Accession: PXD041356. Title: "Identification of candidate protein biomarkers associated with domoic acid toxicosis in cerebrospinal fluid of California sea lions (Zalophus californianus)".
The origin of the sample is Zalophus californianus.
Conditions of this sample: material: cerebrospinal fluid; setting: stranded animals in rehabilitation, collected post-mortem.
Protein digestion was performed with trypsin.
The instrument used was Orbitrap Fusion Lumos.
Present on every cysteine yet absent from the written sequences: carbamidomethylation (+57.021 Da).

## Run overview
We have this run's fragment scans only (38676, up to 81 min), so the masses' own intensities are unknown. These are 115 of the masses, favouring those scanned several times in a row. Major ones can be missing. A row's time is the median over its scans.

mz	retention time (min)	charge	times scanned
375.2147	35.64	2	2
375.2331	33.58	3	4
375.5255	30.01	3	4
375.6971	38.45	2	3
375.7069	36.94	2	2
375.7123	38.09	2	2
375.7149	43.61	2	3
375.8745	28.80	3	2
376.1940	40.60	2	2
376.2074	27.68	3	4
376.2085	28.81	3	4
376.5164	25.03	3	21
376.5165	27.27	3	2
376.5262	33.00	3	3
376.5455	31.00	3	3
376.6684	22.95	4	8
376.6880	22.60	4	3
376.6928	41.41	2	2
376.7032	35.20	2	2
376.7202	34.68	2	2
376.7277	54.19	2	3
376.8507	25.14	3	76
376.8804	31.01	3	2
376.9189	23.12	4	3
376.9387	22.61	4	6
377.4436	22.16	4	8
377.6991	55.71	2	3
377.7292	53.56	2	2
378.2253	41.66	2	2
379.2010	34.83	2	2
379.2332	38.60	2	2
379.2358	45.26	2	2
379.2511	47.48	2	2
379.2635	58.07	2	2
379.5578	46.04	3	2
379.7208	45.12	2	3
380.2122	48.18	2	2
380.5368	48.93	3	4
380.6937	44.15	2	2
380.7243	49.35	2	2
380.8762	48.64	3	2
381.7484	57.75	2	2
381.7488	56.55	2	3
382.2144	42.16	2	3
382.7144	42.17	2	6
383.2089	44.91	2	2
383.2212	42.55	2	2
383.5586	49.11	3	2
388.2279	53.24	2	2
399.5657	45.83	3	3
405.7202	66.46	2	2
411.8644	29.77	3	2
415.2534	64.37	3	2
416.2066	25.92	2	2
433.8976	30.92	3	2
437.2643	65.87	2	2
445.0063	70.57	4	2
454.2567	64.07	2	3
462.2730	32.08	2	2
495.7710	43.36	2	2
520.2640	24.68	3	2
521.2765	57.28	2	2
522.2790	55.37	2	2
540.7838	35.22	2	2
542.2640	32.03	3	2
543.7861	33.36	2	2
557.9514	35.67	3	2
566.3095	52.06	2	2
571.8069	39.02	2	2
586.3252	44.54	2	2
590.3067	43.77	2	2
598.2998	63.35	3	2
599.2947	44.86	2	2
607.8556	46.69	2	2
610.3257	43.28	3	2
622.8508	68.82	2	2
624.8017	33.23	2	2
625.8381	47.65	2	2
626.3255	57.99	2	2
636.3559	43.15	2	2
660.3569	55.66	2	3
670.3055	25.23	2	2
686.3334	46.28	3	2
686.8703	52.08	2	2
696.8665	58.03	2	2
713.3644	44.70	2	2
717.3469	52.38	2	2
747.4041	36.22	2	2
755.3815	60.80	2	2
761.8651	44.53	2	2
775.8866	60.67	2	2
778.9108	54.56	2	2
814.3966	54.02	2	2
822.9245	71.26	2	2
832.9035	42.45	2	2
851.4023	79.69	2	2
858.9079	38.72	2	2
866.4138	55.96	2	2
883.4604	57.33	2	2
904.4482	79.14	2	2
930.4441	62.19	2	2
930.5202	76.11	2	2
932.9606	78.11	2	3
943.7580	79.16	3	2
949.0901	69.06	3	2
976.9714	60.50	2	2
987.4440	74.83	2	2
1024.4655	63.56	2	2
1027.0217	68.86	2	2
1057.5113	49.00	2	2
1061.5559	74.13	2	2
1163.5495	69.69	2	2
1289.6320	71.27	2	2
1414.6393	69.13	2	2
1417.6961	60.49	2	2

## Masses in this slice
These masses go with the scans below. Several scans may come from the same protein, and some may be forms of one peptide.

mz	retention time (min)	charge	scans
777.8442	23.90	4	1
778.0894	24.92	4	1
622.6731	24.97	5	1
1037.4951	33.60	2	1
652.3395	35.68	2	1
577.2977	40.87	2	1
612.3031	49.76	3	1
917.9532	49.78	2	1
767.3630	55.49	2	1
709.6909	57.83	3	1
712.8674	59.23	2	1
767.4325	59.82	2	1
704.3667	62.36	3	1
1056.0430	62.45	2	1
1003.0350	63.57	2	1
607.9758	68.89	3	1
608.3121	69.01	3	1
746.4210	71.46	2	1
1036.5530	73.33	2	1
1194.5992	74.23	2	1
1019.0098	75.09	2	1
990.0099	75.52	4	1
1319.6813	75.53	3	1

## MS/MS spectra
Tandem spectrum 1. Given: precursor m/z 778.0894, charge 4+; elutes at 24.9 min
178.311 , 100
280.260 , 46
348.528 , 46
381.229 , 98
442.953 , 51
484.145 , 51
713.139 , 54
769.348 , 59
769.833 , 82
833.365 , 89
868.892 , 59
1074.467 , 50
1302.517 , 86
Matched peaks: 381.229 (y3 +PHK), 1074.467 (y9), 1302.517 (y13), 769.348 (b18^2), 833.365 (b20^2 +AG), 868.892 (b21^2 +A)
Ranked matches:
1. LKTDN[+0.9840]AGDQHGGGGGGGGAGAAGGGGGENYDDPHK | 35%
2. LKTDNAGDQ[+0.9840]HGGGGGGGGAGAAGGGGGENYDDPHK | 10%
3. something unlisted | 55%
Protein: Heterogeneous nuclear ribonucleoprotein L isoform X1 (HNRNPL, A0A6J2F127), if the peptide is right

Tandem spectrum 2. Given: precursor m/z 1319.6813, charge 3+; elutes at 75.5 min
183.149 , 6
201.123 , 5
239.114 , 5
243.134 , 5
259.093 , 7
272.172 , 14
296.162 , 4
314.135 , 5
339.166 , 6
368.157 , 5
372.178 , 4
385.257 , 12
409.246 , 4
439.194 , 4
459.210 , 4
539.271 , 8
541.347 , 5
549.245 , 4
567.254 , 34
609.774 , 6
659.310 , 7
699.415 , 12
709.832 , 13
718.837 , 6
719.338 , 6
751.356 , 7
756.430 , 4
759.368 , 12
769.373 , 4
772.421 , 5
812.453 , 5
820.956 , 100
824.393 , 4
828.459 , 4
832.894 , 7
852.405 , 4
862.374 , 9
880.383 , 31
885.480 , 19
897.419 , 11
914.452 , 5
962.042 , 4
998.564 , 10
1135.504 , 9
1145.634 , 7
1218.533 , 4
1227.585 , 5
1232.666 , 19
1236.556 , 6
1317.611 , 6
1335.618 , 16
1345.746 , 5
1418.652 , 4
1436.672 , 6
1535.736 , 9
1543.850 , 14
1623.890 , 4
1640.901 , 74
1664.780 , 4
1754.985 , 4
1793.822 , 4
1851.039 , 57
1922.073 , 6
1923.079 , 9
Matched peaks: 272.172 (y2 +PR), 385.257 (y3 +L), 541.347 (y5 +GV), 699.415 (y7 +SA), 828.459 (y8 +E), 885.480 (y9 +G), 998.564 (y10 +L), 1145.634 (y11 +F), 1232.666 (y12 +S), 1345.746 (y13 +L), 1543.850 (y15 +PT), 1640.901 (y16 +P), 820.956 (y16^2), 1851.039 (y18 +PL), 1922.073 (y19 +A), 239.114 (b2 +TH), 368.157 (b3 +E), 439.194 (b4 +A), 567.254 (b6 +GA), 880.383 (b9 +PSE), 1135.504 (b12 +PSA), 1236.556 (b13 +T), 1335.618 (b14 +V), 1436.672 (b15 +T), 718.837 (b15^2), 1535.736 (b16 +V), 1664.780 (b17 +E), 832.894 (b17^2), 1793.822 (b18 +E), 897.419 (b18^2), 1623.890 (y16-17), 549.245 (b6-18), 862.374 (b9-18), 1218.533 (b13-18), 609.774 (b13-18^2), 1317.611 (b14-18), 659.310 (b14-18^2), 1418.652 (b15-18), 709.832 (b15-18^2), 759.368 (b16-18^2), 201.123 (internal TV), 243.134 (internal EL), 259.093 (internal EE), 296.162 (internal PPT), 314.135 (internal PSE), 372.178 (internal EEL), 409.246 (internal LPPT), 459.210 (internal TVEE), 719.338 (b15^2+i), 1923.079 (y19+i)
Ranked matches:
1. THEAGAPSEPSATVTVEELEAPLPPTLSFLGESAGVLPR | 99%
Protein: Alpha-1B-glycoprotein (A1BG, A0A6P9F6J9)

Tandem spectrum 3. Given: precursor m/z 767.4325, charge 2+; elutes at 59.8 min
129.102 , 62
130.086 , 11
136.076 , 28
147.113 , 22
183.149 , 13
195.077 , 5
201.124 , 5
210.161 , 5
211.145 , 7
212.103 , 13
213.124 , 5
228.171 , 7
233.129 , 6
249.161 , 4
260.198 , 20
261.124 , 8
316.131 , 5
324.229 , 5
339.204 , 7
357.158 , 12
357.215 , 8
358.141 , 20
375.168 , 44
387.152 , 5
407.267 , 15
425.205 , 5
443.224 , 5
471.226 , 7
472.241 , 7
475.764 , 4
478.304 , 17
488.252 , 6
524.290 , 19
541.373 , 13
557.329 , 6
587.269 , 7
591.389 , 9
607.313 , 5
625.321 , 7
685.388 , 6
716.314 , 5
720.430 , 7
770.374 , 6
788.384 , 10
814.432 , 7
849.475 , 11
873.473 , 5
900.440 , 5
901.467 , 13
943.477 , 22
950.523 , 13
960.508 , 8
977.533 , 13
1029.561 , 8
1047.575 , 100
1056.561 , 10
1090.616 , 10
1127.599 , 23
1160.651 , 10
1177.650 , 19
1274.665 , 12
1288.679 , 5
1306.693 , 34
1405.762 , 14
Matched peaks: 147.113 (y1 +K), 260.198 (y2 +L), 407.267 (y3 +F), 478.304 (y4 +A), 591.389 (y5 +I), 720.430 (y6 +E), 849.475 (y7 +E), 977.533 (y8 +Q), 1090.616 (y9 +L), 1177.650 (y10 +S), 1306.693 (y11 +E), 1405.762 (y12 +V), 228.171 (b2 +KV), 357.215 (b3 +E), 557.329 (b5 +SL), 685.388 (b6 +Q), 814.432 (b7 +E), 943.477 (b8 +E), 472.241 (b8^2), 1056.561 (b9 +I), 1127.599 (b10 +A), 1274.665 (b11 +F), 129.102 (y1-18), 130.086 (y1-17), 960.508 (y8-17), 1288.679 (y11-18), 210.161 (b2-18), 211.145 (b2-17), 339.204 (b3-18), 201.124 (internal SL), 387.152 (internal QEE)
Ranked matches:
1. KVESLQEEIAFLK | 99%
Protein: Vimentin (VIM, A0A6J2D088)
Probable second peptide in the scan: NPYLPPETVTYLK [z=2] - 212.103 (b2), 375.168 (b3), 488.252 (b4), 950.523 (y8), 1047.575 (y9)

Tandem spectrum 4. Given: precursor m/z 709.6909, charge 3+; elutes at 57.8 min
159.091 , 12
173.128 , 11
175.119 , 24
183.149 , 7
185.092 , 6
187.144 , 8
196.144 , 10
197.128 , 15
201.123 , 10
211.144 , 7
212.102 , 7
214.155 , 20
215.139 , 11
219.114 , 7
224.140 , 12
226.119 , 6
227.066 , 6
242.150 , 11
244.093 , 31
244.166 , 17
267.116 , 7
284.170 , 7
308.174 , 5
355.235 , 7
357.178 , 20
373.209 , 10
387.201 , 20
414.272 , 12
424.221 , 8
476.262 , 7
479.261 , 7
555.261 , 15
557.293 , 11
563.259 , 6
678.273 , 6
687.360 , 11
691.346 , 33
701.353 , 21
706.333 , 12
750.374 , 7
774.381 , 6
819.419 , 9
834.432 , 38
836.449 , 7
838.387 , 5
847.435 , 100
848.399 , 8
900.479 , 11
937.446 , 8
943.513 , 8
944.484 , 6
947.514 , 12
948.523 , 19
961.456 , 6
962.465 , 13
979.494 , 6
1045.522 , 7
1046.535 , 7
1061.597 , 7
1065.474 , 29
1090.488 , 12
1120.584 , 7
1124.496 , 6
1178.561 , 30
Matched peaks: 479.261 (y4), 691.346 (y6 +PD), 838.387 (y7 +M[+15.9949]), 937.446 (y8 +V), 555.261 (y10^2 +TA), 308.174 (b3 +IGH), 476.262 (b5 +PA), 687.360 (b7 +PN), 834.432 (b8 +F), 947.514 (b9 +I), 774.381 (y7-64), 944.484 (y9-64)
Ranked matches:
1. IGHPAPNFIATAVM[+15.9949]PDGQFK | 90%
Protein: Peroxiredoxin-1 (PRDX1, A0A6J2BRD4)

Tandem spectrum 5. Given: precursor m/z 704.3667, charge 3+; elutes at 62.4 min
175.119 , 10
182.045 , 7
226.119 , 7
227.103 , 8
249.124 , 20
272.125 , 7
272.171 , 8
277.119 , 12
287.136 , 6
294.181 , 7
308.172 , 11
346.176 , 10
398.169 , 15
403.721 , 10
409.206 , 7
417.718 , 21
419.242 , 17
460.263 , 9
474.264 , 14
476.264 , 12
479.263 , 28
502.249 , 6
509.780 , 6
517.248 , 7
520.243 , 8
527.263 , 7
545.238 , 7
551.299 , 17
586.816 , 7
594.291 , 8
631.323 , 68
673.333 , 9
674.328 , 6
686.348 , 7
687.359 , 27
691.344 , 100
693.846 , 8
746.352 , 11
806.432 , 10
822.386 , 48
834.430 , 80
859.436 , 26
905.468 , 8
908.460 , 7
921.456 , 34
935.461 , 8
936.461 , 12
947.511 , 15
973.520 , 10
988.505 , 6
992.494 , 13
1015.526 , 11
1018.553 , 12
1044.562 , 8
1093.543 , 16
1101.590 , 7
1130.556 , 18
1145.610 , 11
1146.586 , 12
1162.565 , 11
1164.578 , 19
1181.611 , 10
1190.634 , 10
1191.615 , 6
Compared with scan 4, this peptide measures about 15.97 Da lighter. Recurring here: scan 4's b3, b5, b7, b8, b9, y4 and y6. Moved by the same mass: scan 4's y8 to 921.456.
Matched peaks: 294.181 (y2 +FK), 479.263 (y4 +GQ), 594.291 (y5 +D), 691.344 (y6 +P), 346.176 (y6^2), 822.386 (y7 +M), 921.456 (y8 +V), 992.494 (y9 +A), 1093.543 (y10 +T), 1164.578 (y11 +A), 308.172 (b3 +IGH), 476.264 (b5 +PA), 687.359 (b7 +PN), 834.430 (b8 +F), 417.718 (b8^2), 947.511 (b9 +I), 474.264 (b9^2), 1018.553 (b10 +A), 509.780 (b10^2), 1190.634 (b12 +TA), 673.333 (y6-18), 409.206 (b8-17^2), 1101.590 (b11-18), 551.299 (b11-18^2), 586.816 (b12-18^2), 806.432 (a8), 398.169 (internal PDGQ), 527.263 (internal PAPNF), 545.238 (internal PDGQF)
Ranked matches:
1. IGHPAPNFIATAVMPDGQFK | 99%
Protein: Peroxiredoxin-1 (PRDX1, A0A6J2BRD4)

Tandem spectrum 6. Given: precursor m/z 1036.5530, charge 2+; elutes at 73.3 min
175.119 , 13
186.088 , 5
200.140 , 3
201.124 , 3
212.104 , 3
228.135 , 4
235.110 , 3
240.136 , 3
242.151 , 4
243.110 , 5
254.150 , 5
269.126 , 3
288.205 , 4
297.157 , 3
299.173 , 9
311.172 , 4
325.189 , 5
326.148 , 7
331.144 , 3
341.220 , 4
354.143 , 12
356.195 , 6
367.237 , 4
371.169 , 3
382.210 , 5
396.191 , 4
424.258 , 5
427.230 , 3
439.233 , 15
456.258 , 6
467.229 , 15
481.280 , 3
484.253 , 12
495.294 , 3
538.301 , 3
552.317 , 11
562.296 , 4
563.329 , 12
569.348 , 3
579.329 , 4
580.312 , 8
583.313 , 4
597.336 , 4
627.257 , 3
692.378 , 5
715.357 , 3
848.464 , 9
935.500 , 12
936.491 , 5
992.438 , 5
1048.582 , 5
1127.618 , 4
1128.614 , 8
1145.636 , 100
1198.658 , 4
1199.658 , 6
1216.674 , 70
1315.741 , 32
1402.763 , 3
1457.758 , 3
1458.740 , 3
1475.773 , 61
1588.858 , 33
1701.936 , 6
Matched peaks: 175.119 (y1 +R), 288.205 (y2 +L), 563.329 (y4 +FQ), 692.378 (y5 +E), 848.464 (y7 +GV), 935.500 (y8 +S), 1048.582 (y9 +L), 1145.636 (y10 +P), 1216.674 (y11 +A), 1315.741 (y12 +V), 1475.773 (y13 +C), 1588.858 (y14 +L), 1701.936 (y15 +L), 186.088 (b3 +GAG), 371.169 (b5 +AN), 484.253 (b6 +L), 597.336 (b7 +L), 1127.618 (y10-18), 1128.614 (y10-17), 1198.658 (y11-18), 1457.758 (y13-18), 1458.740 (y13-17), 354.143 (b5-17), 467.229 (b6-17), 579.329 (b7-18), 580.312 (b7-17), 456.258 (a6), 200.140 (internal NL-28), 201.124 (internal LS), 228.135 (internal NL), 242.151 (internal QL), 243.110 (internal GAN), 299.173 (internal ANL), 331.144 (internal CVA), 341.220 (internal NLL), 356.195 (internal GANL), 583.313 (internal PLSGVE), 1199.658 (y11-18+i)
Ranked matches:
1. GAGANLLCVAPLSGVEFQLR | 99%
Protein: Alpha-1B-glycoprotein (A1BG, A0A6P9F6J9)

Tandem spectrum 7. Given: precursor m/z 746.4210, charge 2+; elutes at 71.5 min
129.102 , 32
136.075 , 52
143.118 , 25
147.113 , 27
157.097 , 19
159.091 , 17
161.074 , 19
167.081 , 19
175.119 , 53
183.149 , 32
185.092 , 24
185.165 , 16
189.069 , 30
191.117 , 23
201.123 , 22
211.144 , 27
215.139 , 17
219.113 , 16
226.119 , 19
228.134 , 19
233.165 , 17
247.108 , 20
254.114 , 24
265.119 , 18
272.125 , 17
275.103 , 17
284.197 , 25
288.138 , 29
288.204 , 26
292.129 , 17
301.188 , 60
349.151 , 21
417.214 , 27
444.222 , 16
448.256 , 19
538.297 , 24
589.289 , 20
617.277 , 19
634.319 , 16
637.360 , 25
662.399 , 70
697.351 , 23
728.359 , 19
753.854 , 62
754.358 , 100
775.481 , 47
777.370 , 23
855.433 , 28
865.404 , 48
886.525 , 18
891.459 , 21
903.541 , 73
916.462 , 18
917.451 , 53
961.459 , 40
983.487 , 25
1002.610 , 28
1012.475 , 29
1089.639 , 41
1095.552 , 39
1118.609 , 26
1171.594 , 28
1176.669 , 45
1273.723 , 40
Matched peaks: 175.119 (y1 +R), 288.204 (y2 +I), 662.399 (y6), 775.481 (y7 +I), 903.541 (y8 +Q), 1002.610 (y9 +V), 1089.639 (y10 +S), 1176.669 (y11 +S), 1273.723 (y12 +P), 637.360 (y12^2), 219.113 (b2 +AF), 589.289 (b6), 886.525 (y8-17), 191.117 (a2), 228.134 (internal IGG), 254.114 (internal PSS-18), 272.125 (internal PSS)
Ranked matches:
1. AFPSSVQIGGLFIR | 99%
Protein: Glutamate receptor (GRIA4, A0A6J2BUQ1)

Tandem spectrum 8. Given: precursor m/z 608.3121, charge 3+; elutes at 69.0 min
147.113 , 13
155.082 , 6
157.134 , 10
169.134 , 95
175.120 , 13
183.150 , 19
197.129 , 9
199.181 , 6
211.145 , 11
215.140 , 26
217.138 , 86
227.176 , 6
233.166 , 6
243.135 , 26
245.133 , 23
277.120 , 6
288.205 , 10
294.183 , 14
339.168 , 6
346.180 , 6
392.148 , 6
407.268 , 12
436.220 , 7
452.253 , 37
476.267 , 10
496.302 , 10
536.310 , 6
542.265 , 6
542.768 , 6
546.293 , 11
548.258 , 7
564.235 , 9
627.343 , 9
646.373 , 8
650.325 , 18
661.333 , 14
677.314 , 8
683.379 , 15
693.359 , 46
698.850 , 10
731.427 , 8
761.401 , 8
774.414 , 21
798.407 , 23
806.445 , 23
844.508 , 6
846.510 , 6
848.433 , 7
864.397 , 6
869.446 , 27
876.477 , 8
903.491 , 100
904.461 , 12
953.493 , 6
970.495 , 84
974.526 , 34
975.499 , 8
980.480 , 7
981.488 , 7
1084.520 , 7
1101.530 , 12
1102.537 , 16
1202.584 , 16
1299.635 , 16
Matched peaks: 175.120 (y1 +R), 288.205 (y2 +L), 496.302 (y4 +AH), 627.343 (y5 +M), 774.414 (y6 +F), 1202.584 (y10), 1299.635 (y11 +P), 650.325 (y11^2), 698.850 (y12^2 +P), 848.433 (b9), 157.134 (a2)
Ranked matches:
1. AIPSGPPPMAEFMAHLR with an M+1 precursor | 90%
Protein: C-X-C motif chemokine 16 (CXCL16, A0A6J2FLP7)

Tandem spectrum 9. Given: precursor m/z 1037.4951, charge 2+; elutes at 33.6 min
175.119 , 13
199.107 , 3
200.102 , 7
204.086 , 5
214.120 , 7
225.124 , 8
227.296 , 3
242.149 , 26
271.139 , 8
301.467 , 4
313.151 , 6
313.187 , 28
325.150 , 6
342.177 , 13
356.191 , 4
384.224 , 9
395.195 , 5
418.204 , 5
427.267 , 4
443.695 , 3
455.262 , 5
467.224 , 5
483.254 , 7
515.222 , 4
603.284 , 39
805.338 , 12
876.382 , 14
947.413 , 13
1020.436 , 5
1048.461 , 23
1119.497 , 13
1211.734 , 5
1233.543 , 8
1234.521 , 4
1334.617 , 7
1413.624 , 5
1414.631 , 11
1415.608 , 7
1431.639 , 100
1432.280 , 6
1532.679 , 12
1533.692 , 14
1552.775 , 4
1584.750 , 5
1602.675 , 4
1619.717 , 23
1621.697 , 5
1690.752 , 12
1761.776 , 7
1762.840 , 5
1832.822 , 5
Matched peaks: 175.119 (y1 +R), 418.204 (y4 +AGD), 603.284 (y6 +AN), 805.338 (y8 +SD), 876.382 (y9 +A), 947.413 (y10 +A), 1048.461 (y11 +T), 1119.497 (y12 +A), 1233.543 (y13 +N), 1431.639 (y15 +PT), 1532.679 (y16 +T), 1619.717 (y17 +S), 1690.752 (y18 +A), 1761.776 (y19 +A), 1832.822 (y20 +A), 242.149 (b2 +IQ), 313.187 (b3 +A), 384.224 (b4 +A), 455.262 (b5 +A), 515.222 (y5-17), 1413.624 (y15-18), 1414.631 (y15-17), 1602.675 (y17-17), 225.124 (b2-17), 427.267 (a5), 199.107 (internal TP), 200.102 (internal QA), 214.120 (internal AAA), 271.139 (internal QAA), 313.151 (internal PTN), 342.177 (internal QAAA), 1533.692 (y16+i)
Ranked matches:
1. IQAAASTPTNATAASDANAGDR | 99%
Protein: Glycogen synthase kinase-3 beta (GSK3B, A0A6J2CHD9)

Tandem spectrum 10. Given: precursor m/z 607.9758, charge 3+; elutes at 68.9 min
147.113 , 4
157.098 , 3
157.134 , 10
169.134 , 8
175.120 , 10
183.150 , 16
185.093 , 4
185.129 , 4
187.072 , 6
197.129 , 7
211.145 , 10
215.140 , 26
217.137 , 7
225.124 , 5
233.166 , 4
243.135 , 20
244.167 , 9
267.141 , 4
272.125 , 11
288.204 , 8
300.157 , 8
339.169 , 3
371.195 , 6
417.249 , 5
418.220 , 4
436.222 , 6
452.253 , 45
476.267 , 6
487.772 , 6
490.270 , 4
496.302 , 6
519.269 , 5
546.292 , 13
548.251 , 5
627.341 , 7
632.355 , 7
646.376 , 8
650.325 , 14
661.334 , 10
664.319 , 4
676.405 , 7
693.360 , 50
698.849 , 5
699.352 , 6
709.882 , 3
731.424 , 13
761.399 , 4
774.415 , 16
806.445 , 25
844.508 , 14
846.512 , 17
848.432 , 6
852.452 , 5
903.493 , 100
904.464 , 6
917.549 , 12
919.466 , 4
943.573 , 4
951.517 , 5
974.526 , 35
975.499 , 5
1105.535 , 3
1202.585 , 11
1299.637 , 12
Matched peaks: 175.120 (y1 +R), 288.204 (y2 +L), 496.302 (y4 +AH), 627.341 (y5 +M), 774.415 (y6 +F), 1105.535 (y9 +MAE), 1202.585 (y10 +P), 1299.637 (y11 +P), 650.325 (y11^2), 698.849 (y12^2 +P), 185.129 (b2 +AI), 848.432 (b9), 919.466 (b10 +A), 157.134 (a2), 699.352 (y12^2+i)
Ranked matches:
1. AIPSGPPPMAEFMAHLR | 99%
Protein: C-X-C motif chemokine 16 (CXCL16, A0A6J2FLP7)

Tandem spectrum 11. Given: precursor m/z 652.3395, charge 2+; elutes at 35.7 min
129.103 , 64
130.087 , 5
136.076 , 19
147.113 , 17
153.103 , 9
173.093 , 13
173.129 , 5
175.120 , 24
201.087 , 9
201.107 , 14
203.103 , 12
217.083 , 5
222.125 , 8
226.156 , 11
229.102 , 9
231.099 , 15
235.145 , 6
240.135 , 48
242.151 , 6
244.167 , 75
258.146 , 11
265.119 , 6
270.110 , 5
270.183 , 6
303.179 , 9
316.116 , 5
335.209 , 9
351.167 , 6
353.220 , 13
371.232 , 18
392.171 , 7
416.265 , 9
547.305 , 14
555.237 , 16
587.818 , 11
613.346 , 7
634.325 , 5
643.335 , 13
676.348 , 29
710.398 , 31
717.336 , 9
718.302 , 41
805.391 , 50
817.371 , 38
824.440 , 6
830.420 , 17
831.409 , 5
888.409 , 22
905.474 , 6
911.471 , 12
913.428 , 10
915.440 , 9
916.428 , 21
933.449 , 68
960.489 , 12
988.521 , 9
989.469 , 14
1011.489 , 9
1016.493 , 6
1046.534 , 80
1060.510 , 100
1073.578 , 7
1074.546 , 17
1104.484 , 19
Matched peaks: 175.120 (y1 +R), 303.179 (y2 +Q), 416.265 (y3 +L), 547.305 (y4 +M), 676.348 (y5 +E), 805.391 (y6 +E), 933.449 (y7 +Q), 1046.534 (y8 +L), 587.818 (y9^2 +K), 258.146 (b2 +EK), 371.232 (b3 +L), 888.409 (b7), 915.440 (y7-18), 916.428 (y7-17), 240.135 (b2-18), 353.220 (b3-18), 643.335 (precursor-18^2)
Ranked matches:
1. EKLQEEMLQR | 99%
Protein: Vimentin (VIM, A0A6J2D088)

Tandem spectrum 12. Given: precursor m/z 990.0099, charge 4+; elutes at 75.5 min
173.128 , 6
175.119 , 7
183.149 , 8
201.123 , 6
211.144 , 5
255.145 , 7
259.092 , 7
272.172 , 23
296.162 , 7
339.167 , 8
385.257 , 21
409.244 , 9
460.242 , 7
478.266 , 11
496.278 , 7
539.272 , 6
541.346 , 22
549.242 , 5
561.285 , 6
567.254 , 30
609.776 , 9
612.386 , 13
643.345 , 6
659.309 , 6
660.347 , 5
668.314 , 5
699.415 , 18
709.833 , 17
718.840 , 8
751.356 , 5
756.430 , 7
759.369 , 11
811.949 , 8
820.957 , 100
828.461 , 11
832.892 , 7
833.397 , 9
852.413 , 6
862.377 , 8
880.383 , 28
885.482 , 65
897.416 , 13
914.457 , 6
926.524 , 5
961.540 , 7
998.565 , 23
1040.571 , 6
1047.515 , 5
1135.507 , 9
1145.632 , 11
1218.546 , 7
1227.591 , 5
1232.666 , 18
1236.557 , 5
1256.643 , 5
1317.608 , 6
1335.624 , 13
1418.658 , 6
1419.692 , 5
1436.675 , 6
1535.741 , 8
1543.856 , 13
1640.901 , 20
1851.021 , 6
Same neutral mass as scan 2, in a different charge state and at about the same time. The peaks in common include that scan's y8, y9, y10, y11, y12, y15, y16 and y16^2.
Matched peaks: 175.119 (y1 +R), 272.172 (y2 +P), 385.257 (y3 +L), 541.346 (y5 +GV), 612.386 (y6 +A), 699.415 (y7 +S), 828.461 (y8 +E), 885.482 (y9 +G), 998.565 (y10 +L), 1145.632 (y11 +F), 1232.666 (y12 +S), 1543.856 (y15 +PTL), 1640.901 (y16 +P), 820.957 (y16^2), 961.540 (y19^2 +APL), 567.254 (b6), 880.383 (b9 +PSE), 1135.507 (b12 +PSA), 1236.557 (b13 +T), 1335.624 (b14 +V), 668.314 (b14^2), 1436.675 (b15 +T), 718.840 (b15^2), 1535.741 (b16 +V), 832.892 (b17^2 +E), 897.416 (b18^2 +E), 255.145 (y2-17), 811.949 (y16-18^2), 549.242 (b6-18), 862.377 (b9-18), 1218.546 (b13-18), 609.776 (b13-18^2), 1317.608 (b14-18), 659.309 (b14-18^2), 1418.658 (b15-18), 709.833 (b15-18^2), 759.369 (b16-18^2), 173.128 (internal TV-28), 183.149 (internal PL-28), 201.123 (internal TV), 211.144 (internal PL), 259.092 (internal EE), 296.162 (internal PPT), 409.244 (internal LPPT), 496.278 (internal PPTLS), 643.345 (internal PPTLSF), 833.397 (b17^2+i)
Ranked matches:
1. THEAGAPSEPSATVTVEELEAPLPPTLSFLGESAGVLPR | 99%
Protein: Alpha-1B-glycoprotein (A1BG, A0A6P9F6J9)

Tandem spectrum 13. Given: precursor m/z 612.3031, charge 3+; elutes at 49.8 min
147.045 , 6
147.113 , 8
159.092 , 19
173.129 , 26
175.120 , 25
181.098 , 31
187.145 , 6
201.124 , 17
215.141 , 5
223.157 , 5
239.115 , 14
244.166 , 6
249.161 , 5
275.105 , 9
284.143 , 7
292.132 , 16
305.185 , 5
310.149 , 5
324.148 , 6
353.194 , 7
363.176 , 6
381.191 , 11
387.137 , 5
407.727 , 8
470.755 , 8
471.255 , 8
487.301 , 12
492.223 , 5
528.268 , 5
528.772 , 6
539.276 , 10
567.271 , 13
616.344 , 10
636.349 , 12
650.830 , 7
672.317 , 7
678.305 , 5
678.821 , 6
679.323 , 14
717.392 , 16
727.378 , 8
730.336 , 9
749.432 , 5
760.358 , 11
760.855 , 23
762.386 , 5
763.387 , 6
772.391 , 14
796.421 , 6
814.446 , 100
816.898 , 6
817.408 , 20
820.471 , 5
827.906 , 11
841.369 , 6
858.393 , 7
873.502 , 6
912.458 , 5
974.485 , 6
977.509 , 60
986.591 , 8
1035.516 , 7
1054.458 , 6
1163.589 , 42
Matched peaks: 175.120 (y1 +R), 487.301 (y4 +LQA), 616.344 (y5 +E), 717.392 (y6 +T), 814.446 (y7 +P), 407.727 (y7^2), 977.509 (y8 +Y), 1163.589 (y9 +W), 650.830 (y10^2 +H), 772.391 (y13^2 +AAT), 292.132 (b2 +YQ), 672.317 (b6), 858.393 (b7 +W), 763.387 (y13-18^2), 827.906 (y14-17^2), 275.105 (b2-17), 841.369 (b7-17), 239.115 (internal TH), 324.148 (internal HW), 381.191 (internal AATH), 159.092 (imm. W)
Ranked matches:
1. YQAATHWYPTELQAR | 99%
Protein: glutathione transferase (LOC113913183, A0A6J2BPV8)

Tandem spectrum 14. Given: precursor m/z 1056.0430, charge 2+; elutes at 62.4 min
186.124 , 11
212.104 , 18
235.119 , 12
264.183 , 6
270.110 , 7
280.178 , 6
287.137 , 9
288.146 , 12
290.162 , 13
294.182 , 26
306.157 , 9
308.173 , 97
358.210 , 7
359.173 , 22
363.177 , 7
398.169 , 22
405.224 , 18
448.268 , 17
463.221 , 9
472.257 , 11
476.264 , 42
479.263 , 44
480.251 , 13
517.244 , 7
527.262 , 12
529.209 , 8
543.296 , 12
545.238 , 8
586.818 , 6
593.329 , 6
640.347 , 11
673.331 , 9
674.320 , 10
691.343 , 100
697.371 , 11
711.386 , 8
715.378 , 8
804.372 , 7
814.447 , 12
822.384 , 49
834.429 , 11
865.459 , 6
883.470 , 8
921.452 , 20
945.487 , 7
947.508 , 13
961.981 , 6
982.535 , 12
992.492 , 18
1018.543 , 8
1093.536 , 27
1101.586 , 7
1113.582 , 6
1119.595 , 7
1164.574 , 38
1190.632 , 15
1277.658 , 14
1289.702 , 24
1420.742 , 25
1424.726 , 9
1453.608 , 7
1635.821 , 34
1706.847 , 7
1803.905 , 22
Same neutral mass as scan 5, at another charge and at about the same time. Recurring here: that scan's y2, y4, y6, y7, y8, y9, y10 and y11.
Matched peaks: 294.182 (y2 +FK), 479.263 (y4 +GQ), 691.343 (y6 +PD), 822.384 (y7 +M), 921.452 (y8 +V), 992.492 (y9 +A), 1093.536 (y10 +T), 1164.574 (y11 +A), 1277.658 (y12 +I), 1424.726 (y13 +F), 1635.821 (y15 +PN), 1706.847 (y16 +A), 1803.905 (y17 +P), 308.173 (b3 +IGH), 405.224 (b4 +P), 476.264 (b5 +A), 834.429 (b8 +PNF), 947.508 (b9 +I), 1018.543 (b10 +A), 1119.595 (b11 +T), 1190.632 (b12 +A), 1289.702 (b13 +V), 1420.742 (b14 +M), 673.331 (y6-18), 674.320 (y6-17), 804.372 (y7-18), 961.981 (y18-18^2), 290.162 (b3-18), 1101.586 (b11-18), 586.818 (b12-18^2), 280.178 (a3), 448.268 (a5), 212.104 (internal PN), 235.119 (internal HP), 270.110 (internal PDG), 306.157 (internal HPA), 359.173 (internal PNF), 363.177 (internal GHPA), 398.169 (internal PDGQ), 472.257 (internal PNFI), 527.262 (internal PAPNF), 543.296 (internal PNFIA), 545.238 (internal PDGQF), 640.347 (internal PAPNFI)
Ranked matches:
1. IGHPAPNFIATAVMPDGQFK | 99%
Protein: Peroxiredoxin-1 (PRDX1, A0A6J2BRD4)

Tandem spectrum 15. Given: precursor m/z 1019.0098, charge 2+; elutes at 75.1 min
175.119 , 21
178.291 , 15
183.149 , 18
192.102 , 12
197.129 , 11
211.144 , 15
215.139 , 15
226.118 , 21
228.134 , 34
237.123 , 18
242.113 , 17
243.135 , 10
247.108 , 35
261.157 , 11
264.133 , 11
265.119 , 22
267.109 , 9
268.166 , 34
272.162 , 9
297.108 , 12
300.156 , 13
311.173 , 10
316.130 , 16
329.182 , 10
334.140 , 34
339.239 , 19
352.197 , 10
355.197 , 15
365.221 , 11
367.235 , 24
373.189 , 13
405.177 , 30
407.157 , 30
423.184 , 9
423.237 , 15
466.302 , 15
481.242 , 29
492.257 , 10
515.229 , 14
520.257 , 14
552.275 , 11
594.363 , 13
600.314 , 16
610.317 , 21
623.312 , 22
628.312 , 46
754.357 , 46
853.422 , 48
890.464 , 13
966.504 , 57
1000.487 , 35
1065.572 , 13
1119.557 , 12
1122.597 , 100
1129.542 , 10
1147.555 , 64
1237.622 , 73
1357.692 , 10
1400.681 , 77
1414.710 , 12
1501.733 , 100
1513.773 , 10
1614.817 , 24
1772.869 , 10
Matched peaks: 175.119 (y1 +R), 423.237 (y3 +TF), 552.275 (y4 +E), 623.312 (y5 +A), 754.357 (y6 +M), 853.422 (y7 +V), 966.504 (y8 +L), 1065.572 (y9 +V), 1122.597 (y10 +G), 1237.622 (y11 +D), 1400.681 (y12 +Y), 1501.733 (y13 +T), 1614.817 (y14 +L), 1772.869 (y16 +SA), 265.119 (b2 +YT), 423.184 (b4 +SA), 1414.710 (b13), 610.317 (y11-18^2), 247.108 (b2-18), 334.140 (b3-18), 405.177 (b4-18), 237.123 (a2), 197.129 (internal LT-18), 215.139 (internal LT), 272.162 (internal SAL)
Ranked matches:
1. YTSALTYDGVLVMAETFR | 99%
Protein: Glutamate receptor (GRIA4, A0A6J2BUQ1)

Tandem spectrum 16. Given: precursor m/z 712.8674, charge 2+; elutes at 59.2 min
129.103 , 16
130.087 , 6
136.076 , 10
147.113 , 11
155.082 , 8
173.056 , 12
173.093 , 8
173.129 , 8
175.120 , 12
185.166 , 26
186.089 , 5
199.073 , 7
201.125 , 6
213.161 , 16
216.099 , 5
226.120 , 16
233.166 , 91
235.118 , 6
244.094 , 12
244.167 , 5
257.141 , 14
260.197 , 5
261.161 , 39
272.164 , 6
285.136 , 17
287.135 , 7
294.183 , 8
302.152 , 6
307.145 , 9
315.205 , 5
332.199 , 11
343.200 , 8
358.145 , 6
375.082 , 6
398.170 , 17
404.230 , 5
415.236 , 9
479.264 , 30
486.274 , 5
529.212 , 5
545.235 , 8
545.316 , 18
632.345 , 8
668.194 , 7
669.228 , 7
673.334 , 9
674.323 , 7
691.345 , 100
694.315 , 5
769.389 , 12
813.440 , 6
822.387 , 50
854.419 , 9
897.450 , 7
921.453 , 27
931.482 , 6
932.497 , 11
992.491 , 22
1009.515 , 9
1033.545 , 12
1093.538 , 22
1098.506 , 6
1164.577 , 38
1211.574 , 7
Against scan 14, this peptide measures about 686.35 Da lighter. Shared peaks include that scan's y2, y4, y6, y7, y8, y9, y10 and y11. Shifted by that mass: scan 14's b9 to 261.161 (b2 here), b10 to 332.199 (b3 here).
Matched peaks: 147.113 (y1 +K), 294.183 (y2 +F), 479.264 (y4 +GQ), 691.345 (y6 +PD), 822.387 (y7 +M), 921.453 (y8 +V), 992.491 (y9 +A), 1093.538 (y10 +T), 1164.577 (y11 +A), 261.161 (b2 +FI), 332.199 (b3 +A), 129.103 (y1-18), 130.087 (y1-17), 404.230 (y3-18), 673.334 (y6-18), 674.323 (y6-17), 415.236 (b4-18), 486.274 (b5-18), 813.440 (b8-18), 233.166 (a2), 155.082 (internal AT-18), 173.056 (internal DG), 173.093 (internal AT), 186.089 (internal GQ), 272.164 (internal TAV), 302.152 (internal AVM), 343.200 (internal ATAV), 398.170 (internal PDGQ), 545.235 (internal PDGQF)
Ranked matches:
1. FIATAVMPDGQFK | 99%
Protein: Peroxiredoxin-1 (PRDX1, A0A6J2BRD4)

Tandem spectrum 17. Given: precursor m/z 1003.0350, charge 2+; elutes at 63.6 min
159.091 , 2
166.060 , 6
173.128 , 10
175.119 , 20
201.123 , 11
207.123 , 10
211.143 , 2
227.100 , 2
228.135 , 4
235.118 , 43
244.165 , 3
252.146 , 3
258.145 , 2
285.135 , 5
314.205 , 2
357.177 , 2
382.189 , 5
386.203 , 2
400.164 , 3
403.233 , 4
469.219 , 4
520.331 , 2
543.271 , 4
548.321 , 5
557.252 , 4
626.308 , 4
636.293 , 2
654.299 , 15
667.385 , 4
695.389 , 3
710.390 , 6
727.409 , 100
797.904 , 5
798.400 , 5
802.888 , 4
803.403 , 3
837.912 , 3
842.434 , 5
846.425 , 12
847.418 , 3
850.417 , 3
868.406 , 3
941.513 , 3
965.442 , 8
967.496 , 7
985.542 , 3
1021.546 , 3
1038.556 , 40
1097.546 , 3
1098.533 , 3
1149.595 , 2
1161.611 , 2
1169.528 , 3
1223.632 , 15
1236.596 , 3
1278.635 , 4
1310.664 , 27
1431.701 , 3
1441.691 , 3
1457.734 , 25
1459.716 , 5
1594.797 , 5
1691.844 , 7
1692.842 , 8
Matched peaks: 175.119 (y1 +R), 403.233 (y3 +LD), 727.409 (y6 +PVQ), 842.434 (y7 +D), 941.513 (y8 +V), 1038.556 (y9 +P), 1223.632 (y11 +GQ), 1310.664 (y12 +S), 1457.734 (y13 +F), 1594.797 (y14 +H), 797.904 (y14^2), 1691.844 (y15 +P), 846.425 (y15^2), 201.123 (b2 +SL), 314.205 (b3 +L), 548.321 (b5 +PH), 695.389 (b6 +F), 967.496 (b9 +SGQ), 1278.635 (b12 +PVD), 386.203 (y3-17), 710.390 (y6-17), 1149.595 (y10-17), 837.912 (y15-17^2), 173.128 (a2), 207.123 (internal PH-28), 211.143 (internal LP), 228.135 (internal VQ), 235.118 (internal PH), 285.135 (internal HF), 357.177 (internal QLD), 382.189 (internal PHF), 469.219 (internal PHFS), 654.299 (internal PHFSGQ), 798.400 (y14^2+i), 1692.842 (y15+i)
Ranked matches:
1. SLLPHFSGQPVDPVQLDR | 99%
Protein: glutathione transferase (LOC113913183, A0A6J2BPV8)

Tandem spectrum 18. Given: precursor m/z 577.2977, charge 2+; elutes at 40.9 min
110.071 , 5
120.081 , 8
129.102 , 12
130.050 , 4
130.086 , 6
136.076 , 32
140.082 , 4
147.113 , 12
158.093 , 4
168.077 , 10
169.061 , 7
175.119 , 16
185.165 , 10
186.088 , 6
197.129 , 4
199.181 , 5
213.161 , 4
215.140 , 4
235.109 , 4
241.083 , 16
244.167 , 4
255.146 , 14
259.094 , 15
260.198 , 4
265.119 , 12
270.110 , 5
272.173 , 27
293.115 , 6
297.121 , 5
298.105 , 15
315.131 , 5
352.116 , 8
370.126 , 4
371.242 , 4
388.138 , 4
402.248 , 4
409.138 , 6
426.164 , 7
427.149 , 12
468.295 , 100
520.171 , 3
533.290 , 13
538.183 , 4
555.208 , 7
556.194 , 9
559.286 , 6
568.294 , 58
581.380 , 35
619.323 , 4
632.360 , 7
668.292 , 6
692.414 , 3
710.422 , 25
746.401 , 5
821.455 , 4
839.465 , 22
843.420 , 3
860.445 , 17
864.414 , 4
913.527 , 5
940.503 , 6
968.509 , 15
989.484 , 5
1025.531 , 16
Matched peaks: 175.119 (y1 +R), 272.173 (y2 +P), 371.242 (y3 +V), 468.295 (y4 +P), 581.380 (y5 +L), 710.422 (y6 +E), 839.465 (y7 +E), 968.509 (y8 +E), 1025.531 (y9 +G), 186.088 (b2 +QG), 315.131 (b3 +E), 255.146 (y2-17), 692.414 (y6-18), 821.455 (y7-18), 168.077 (b2-18), 169.061 (b2-17), 297.121 (b3-18), 298.105 (b3-17), 426.164 (b4-18), 427.149 (b4-17), 555.208 (b5-18), 556.194 (b5-17), 668.292 (b6-18), 864.414 (b8-18), 158.093 (a2), 568.294 (precursor-18^2), 197.129 (internal PV), 241.083 (internal EE-18), 259.094 (internal EE), 370.126 (internal EEE-18), 388.138 (internal EEE)
Ranked matches:
1. QGEEELPVPR | 99%
Protein: Alpha-1B-glycoprotein (A1BG, A0A6P9F6J9)
Probable second peptide in the scan: YENNVMNIR [z=2] - 293.115 (b2), 402.248 (y3), 533.290 (y4), 632.360 (y5), 746.401 (y6), 860.445 (y7), 989.484 (y8)

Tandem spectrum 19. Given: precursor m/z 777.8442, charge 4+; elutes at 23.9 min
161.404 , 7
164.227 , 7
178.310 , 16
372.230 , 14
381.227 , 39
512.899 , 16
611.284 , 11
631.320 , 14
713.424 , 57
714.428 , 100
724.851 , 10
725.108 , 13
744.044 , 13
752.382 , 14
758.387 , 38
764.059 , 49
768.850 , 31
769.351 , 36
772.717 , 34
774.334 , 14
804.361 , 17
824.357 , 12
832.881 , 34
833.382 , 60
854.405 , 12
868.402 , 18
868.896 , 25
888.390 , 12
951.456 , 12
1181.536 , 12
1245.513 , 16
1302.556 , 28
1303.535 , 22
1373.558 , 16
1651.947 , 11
Matched peaks: 381.227 (y3 +PHK), 611.284 (y5 +DD), 774.334 (y6 +Y), 888.390 (y7 +N), 1245.513 (y12), 1302.556 (y13 +G), 1373.558 (y14 +A), 768.850 (b18^2), 512.899 (b18^3), 804.361 (b19^2 +A), 832.881 (b20^2 +G), 868.402 (b21^2 +A), 833.382 (b30^3), 824.357 (b20-17^2), 769.351 (b18^2+i), 868.896 (b21^2+i)
Ranked matches:
1. LKTDNAGDQHGGGGGGGGAGAAGGGGGENYDDPHK | 90%
Protein: Heterogeneous nuclear ribonucleoprotein L isoform X1 (HNRNPL, A0A6J2F127)

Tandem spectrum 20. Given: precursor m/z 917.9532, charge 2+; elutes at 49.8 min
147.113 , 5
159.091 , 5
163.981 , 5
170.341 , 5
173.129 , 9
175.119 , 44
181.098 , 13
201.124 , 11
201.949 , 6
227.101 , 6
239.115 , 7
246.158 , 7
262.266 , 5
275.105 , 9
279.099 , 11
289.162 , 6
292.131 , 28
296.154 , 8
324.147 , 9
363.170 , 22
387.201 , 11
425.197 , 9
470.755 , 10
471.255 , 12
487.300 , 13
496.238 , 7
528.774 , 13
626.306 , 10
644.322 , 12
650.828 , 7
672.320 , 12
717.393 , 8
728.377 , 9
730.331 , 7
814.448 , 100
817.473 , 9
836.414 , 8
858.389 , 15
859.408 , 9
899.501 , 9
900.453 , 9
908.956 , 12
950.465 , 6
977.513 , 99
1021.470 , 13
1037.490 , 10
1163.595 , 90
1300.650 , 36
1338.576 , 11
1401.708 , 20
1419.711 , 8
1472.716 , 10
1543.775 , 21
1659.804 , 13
Same neutral mass as scan 13, at another charge and at about the same time. Recurring here: scan 13's b7, y1, y4, y6, y7, y8, y9 and y10^2.
Matched peaks: 175.119 (y1 +R), 246.158 (y2 +A), 487.300 (y4 +LQ), 717.393 (y6 +TE), 814.448 (y7 +P), 977.513 (y8 +Y), 1163.595 (y9 +W), 1300.650 (y10 +H), 650.828 (y10^2), 1401.708 (y11 +T), 1472.716 (y12 +A), 1543.775 (y13 +A), 836.414 (y14^2 +Q), 292.131 (b2 +YQ), 363.170 (b3 +A), 672.320 (b6 +ATH), 858.389 (b7 +W), 1021.470 (b8 +Y), 275.105 (b2-17), 644.322 (a6), 908.956 (precursor-18^2), 239.115 (internal TH), 296.154 (internal HW-28), 324.147 (internal HW), 425.197 (internal THW), 159.091 (imm. W)
Ranked matches:
1. YQAATHWYPTELQAR | 99%
Protein: glutathione transferase (LOC113913183, A0A6J2BPV8)

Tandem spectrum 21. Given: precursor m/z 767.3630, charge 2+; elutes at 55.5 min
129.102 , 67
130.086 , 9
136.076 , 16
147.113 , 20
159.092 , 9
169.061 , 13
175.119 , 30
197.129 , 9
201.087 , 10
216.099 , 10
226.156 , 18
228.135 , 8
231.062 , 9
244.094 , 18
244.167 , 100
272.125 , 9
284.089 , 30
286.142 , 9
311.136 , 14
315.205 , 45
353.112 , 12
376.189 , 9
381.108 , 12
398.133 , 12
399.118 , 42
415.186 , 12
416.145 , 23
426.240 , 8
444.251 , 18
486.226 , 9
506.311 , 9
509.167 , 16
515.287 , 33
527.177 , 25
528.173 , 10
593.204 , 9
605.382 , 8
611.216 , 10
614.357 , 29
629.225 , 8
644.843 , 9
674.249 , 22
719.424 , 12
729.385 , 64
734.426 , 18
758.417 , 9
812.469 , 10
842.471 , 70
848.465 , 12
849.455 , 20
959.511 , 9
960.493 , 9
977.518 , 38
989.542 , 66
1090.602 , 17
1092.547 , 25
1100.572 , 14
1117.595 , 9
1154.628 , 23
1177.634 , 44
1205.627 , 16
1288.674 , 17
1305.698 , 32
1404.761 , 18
Matched peaks: 147.113 (y1 +K), 244.167 (y2 +P), 315.205 (y3 +A), 444.251 (y4 +E), 515.287 (y5 +A), 614.357 (y6 +V), 729.385 (y7 +D), 842.471 (y8 +L), 989.542 (y9 +F), 1117.595 (y10 +Q), 129.102 (y1-18), 130.086 (y1-17), 226.156 (y2-18), 426.240 (y4-18), 1100.572 (y10-17), 169.061 (b2-18), 284.089 (b3-18), 399.118 (b4-18), 527.177 (b5-18), 674.249 (b6-18), 201.087 (internal AE), 216.099 (internal DQ-28), 231.062 (internal DD), 244.094 (internal DQ), 272.125 (internal AEA), 286.142 (internal DVA), 376.189 (internal FLD), 415.186 (internal DVAE), 416.145 (internal GDDQ)
Ranked matches:
1. EGDDQFLDVAEAPK | 99%
Protein: Alpha-1B-glycoprotein (A1BG, A0A6P9F6J9)

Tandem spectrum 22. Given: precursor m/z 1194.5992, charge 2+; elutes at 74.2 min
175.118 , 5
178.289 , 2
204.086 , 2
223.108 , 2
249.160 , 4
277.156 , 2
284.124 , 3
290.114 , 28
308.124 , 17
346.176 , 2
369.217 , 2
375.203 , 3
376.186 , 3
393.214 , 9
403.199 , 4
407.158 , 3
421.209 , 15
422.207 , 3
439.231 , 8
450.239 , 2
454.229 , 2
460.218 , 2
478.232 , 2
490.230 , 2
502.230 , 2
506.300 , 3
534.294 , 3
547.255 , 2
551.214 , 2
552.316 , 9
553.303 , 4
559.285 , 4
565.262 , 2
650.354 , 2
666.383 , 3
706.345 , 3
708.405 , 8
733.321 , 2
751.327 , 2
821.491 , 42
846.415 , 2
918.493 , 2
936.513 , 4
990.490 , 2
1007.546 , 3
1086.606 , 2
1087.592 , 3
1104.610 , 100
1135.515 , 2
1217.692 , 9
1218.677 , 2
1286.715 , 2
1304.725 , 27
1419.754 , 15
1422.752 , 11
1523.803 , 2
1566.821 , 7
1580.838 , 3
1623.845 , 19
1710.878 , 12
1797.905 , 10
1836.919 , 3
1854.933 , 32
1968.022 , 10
Matched peaks: 175.118 (y1 +R), 559.285 (y5), 706.345 (y6 +F), 918.493 (y8 +VI), 1422.752 (y12), 1523.803 (y13 +T), 1580.838 (y14 +G)
Ranked matches:
1. LQSYMNAGTPMYLVIFPEGTR | 90%
Protein: 1-acyl-sn-glycerol-3-phosphate acyltransferase epsilon (AGPAT5, A0A6J2DM43)
Probable second peptide in the scan: GSYIIGSSGFDSIPADLGVIYTR [z=2] - 308.124 (b3), 421.209 (b4), 439.231 (y3), 534.294 (b5), 552.316 (y4), 708.405 (y6), 821.491 (y7), 936.513 (y8), 1104.610 (y10), 1217.692 (y11), 1304.725 (y12), 1419.754 (y13), 1566.821 (y14), 1623.845 (y15), 1710.878 (y16), 1797.905 (y17), 1854.933 (y18), 1968.022 (y19)

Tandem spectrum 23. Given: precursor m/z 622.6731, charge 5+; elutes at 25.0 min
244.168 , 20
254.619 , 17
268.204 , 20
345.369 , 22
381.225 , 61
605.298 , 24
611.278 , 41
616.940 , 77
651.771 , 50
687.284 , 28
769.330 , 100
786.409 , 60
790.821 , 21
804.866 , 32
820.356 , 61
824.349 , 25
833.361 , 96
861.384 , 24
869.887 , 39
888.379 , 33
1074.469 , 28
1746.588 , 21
Compared with scan 19, the neutral mass is about 0.98 Da heavier. The peaks in common include scan 19's y3, y5 and y7. Shifted by that mass, divided by the ion's charge: scan 19's b18^2 to 769.330, b19^2 to 804.866, b20^2 to 833.361.
Matched peaks: 381.225 (y3 +PHK), 611.278 (y5 +DD), 888.379 (y7 +NY), 1074.469 (y9 +GE), 651.771 (y13^2), 687.284 (y14^2 +A), 769.330 (b18^2), 804.866 (b19^2 +A), 833.361 (b20^2 +G), 824.349 (b20-18^2)
Ranked matches:
1. LKTDN[+0.9840]AGDQHGGGGGGGGAGAAGGGGGENYDDPHK | 55%
2. LKTDNAGDQ[+0.9840]HGGGGGGGGAGAAGGGGGENYDDPHK | 15%
3. something unlisted | 30%
Protein: Heterogeneous nuclear ribonucleoprotein L isoform X1 (HNRNPL, A0A6J2F127), if the peptide is right

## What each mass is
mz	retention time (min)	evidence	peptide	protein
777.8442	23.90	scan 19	LKTDNAGDQHGGGGGGGGAGAAGGGGGENYDDPHK	HNRNPL
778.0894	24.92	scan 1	LKTDN[+0.9840]AGDQHGGGGGGGGAGAAGGGGGENYDDPHK (only a guess)	HNRNPL, if the peptide is right
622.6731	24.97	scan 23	LKTDN[+0.9840]AGDQHGGGGGGGGAGAAGGGGGENYDDPHK (uncertain)	HNRNPL, if the peptide is right
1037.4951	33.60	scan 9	IQAAASTPTNATAASDANAGDR	GSK3B
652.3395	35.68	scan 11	EKLQEEMLQR	VIM
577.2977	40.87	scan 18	QGEEELPVPR	A1BG
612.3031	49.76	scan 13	YQAATHWYPTELQAR	glutathione transferase (A0A6J2BPV8)
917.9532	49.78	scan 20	YQAATHWYPTELQAR	glutathione transferase (A0A6J2BPV8)
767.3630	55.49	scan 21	EGDDQFLDVAEAPK	A1BG
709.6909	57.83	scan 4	IGHPAPNFIATAVM[+15.9949]PDGQFK	PRDX1
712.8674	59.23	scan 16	FIATAVMPDGQFK	PRDX1
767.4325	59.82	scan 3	KVESLQEEIAFLK	VIM
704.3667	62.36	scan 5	IGHPAPNFIATAVMPDGQFK	PRDX1
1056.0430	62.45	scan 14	IGHPAPNFIATAVMPDGQFK	PRDX1
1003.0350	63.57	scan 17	SLLPHFSGQPVDPVQLDR	glutathione transferase (A0A6J2BPV8)
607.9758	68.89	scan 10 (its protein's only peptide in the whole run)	AIPSGPPPMAEFMAHLR	CXCL16 (rests on one peptide)
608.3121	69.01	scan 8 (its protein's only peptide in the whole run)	AIPSGPPPMAEFMAHLR with an M+1 precursor	CXCL16 (rests on one peptide)
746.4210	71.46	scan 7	AFPSSVQIGGLFIR	GRIA4
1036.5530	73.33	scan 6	GAGANLLCVAPLSGVEFQLR	A1BG
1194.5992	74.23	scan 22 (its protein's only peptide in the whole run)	LQSYMNAGTPMYLVIFPEGTR	AGPAT5 (rests on one peptide)
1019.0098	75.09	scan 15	YTSALTYDGVLVMAETFR	GRIA4
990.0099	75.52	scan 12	THEAGAPSEPSATVTVEELEAPLPPTLSFLGESAGVLPR	A1BG
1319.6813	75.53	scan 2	THEAGAPSEPSATVTVEELEAPLPPTLSFLGESAGVLPR	A1BG

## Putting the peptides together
- Scans 2, 6, 12, 18 and 21: 4 peptides of Alpha-1B-glycoprotein (A1BG, A0A6P9F6J9). These scans cover residues 19-32 and 52-120 of its 165 residues.
- Scans 3 and 11: 2 peptides of Vimentin (VIM, A0A6J2D088). These scans cover residues 187-196 and 223-235 of its 466 residues.
- Scans 4, 5, 14 and 16: 2 peptides of Peroxiredoxin-1 (PRDX1, A0A6J2BRD4). These scans cover residues 8-27 of its 199 residues.
- Scans 7 and 15: 2 peptides of Glutamate receptor (GRIA4, A0A6J2BUQ1). These scans cover residues 22-35 and 296-313 of its 902 residues.
- Scans 13, 17 and 20: 2 peptides of glutathione transferase (LOC113913183, A0A6J2BPV8). These scans cover residues 78-92 and 118-135 of its 242 residues.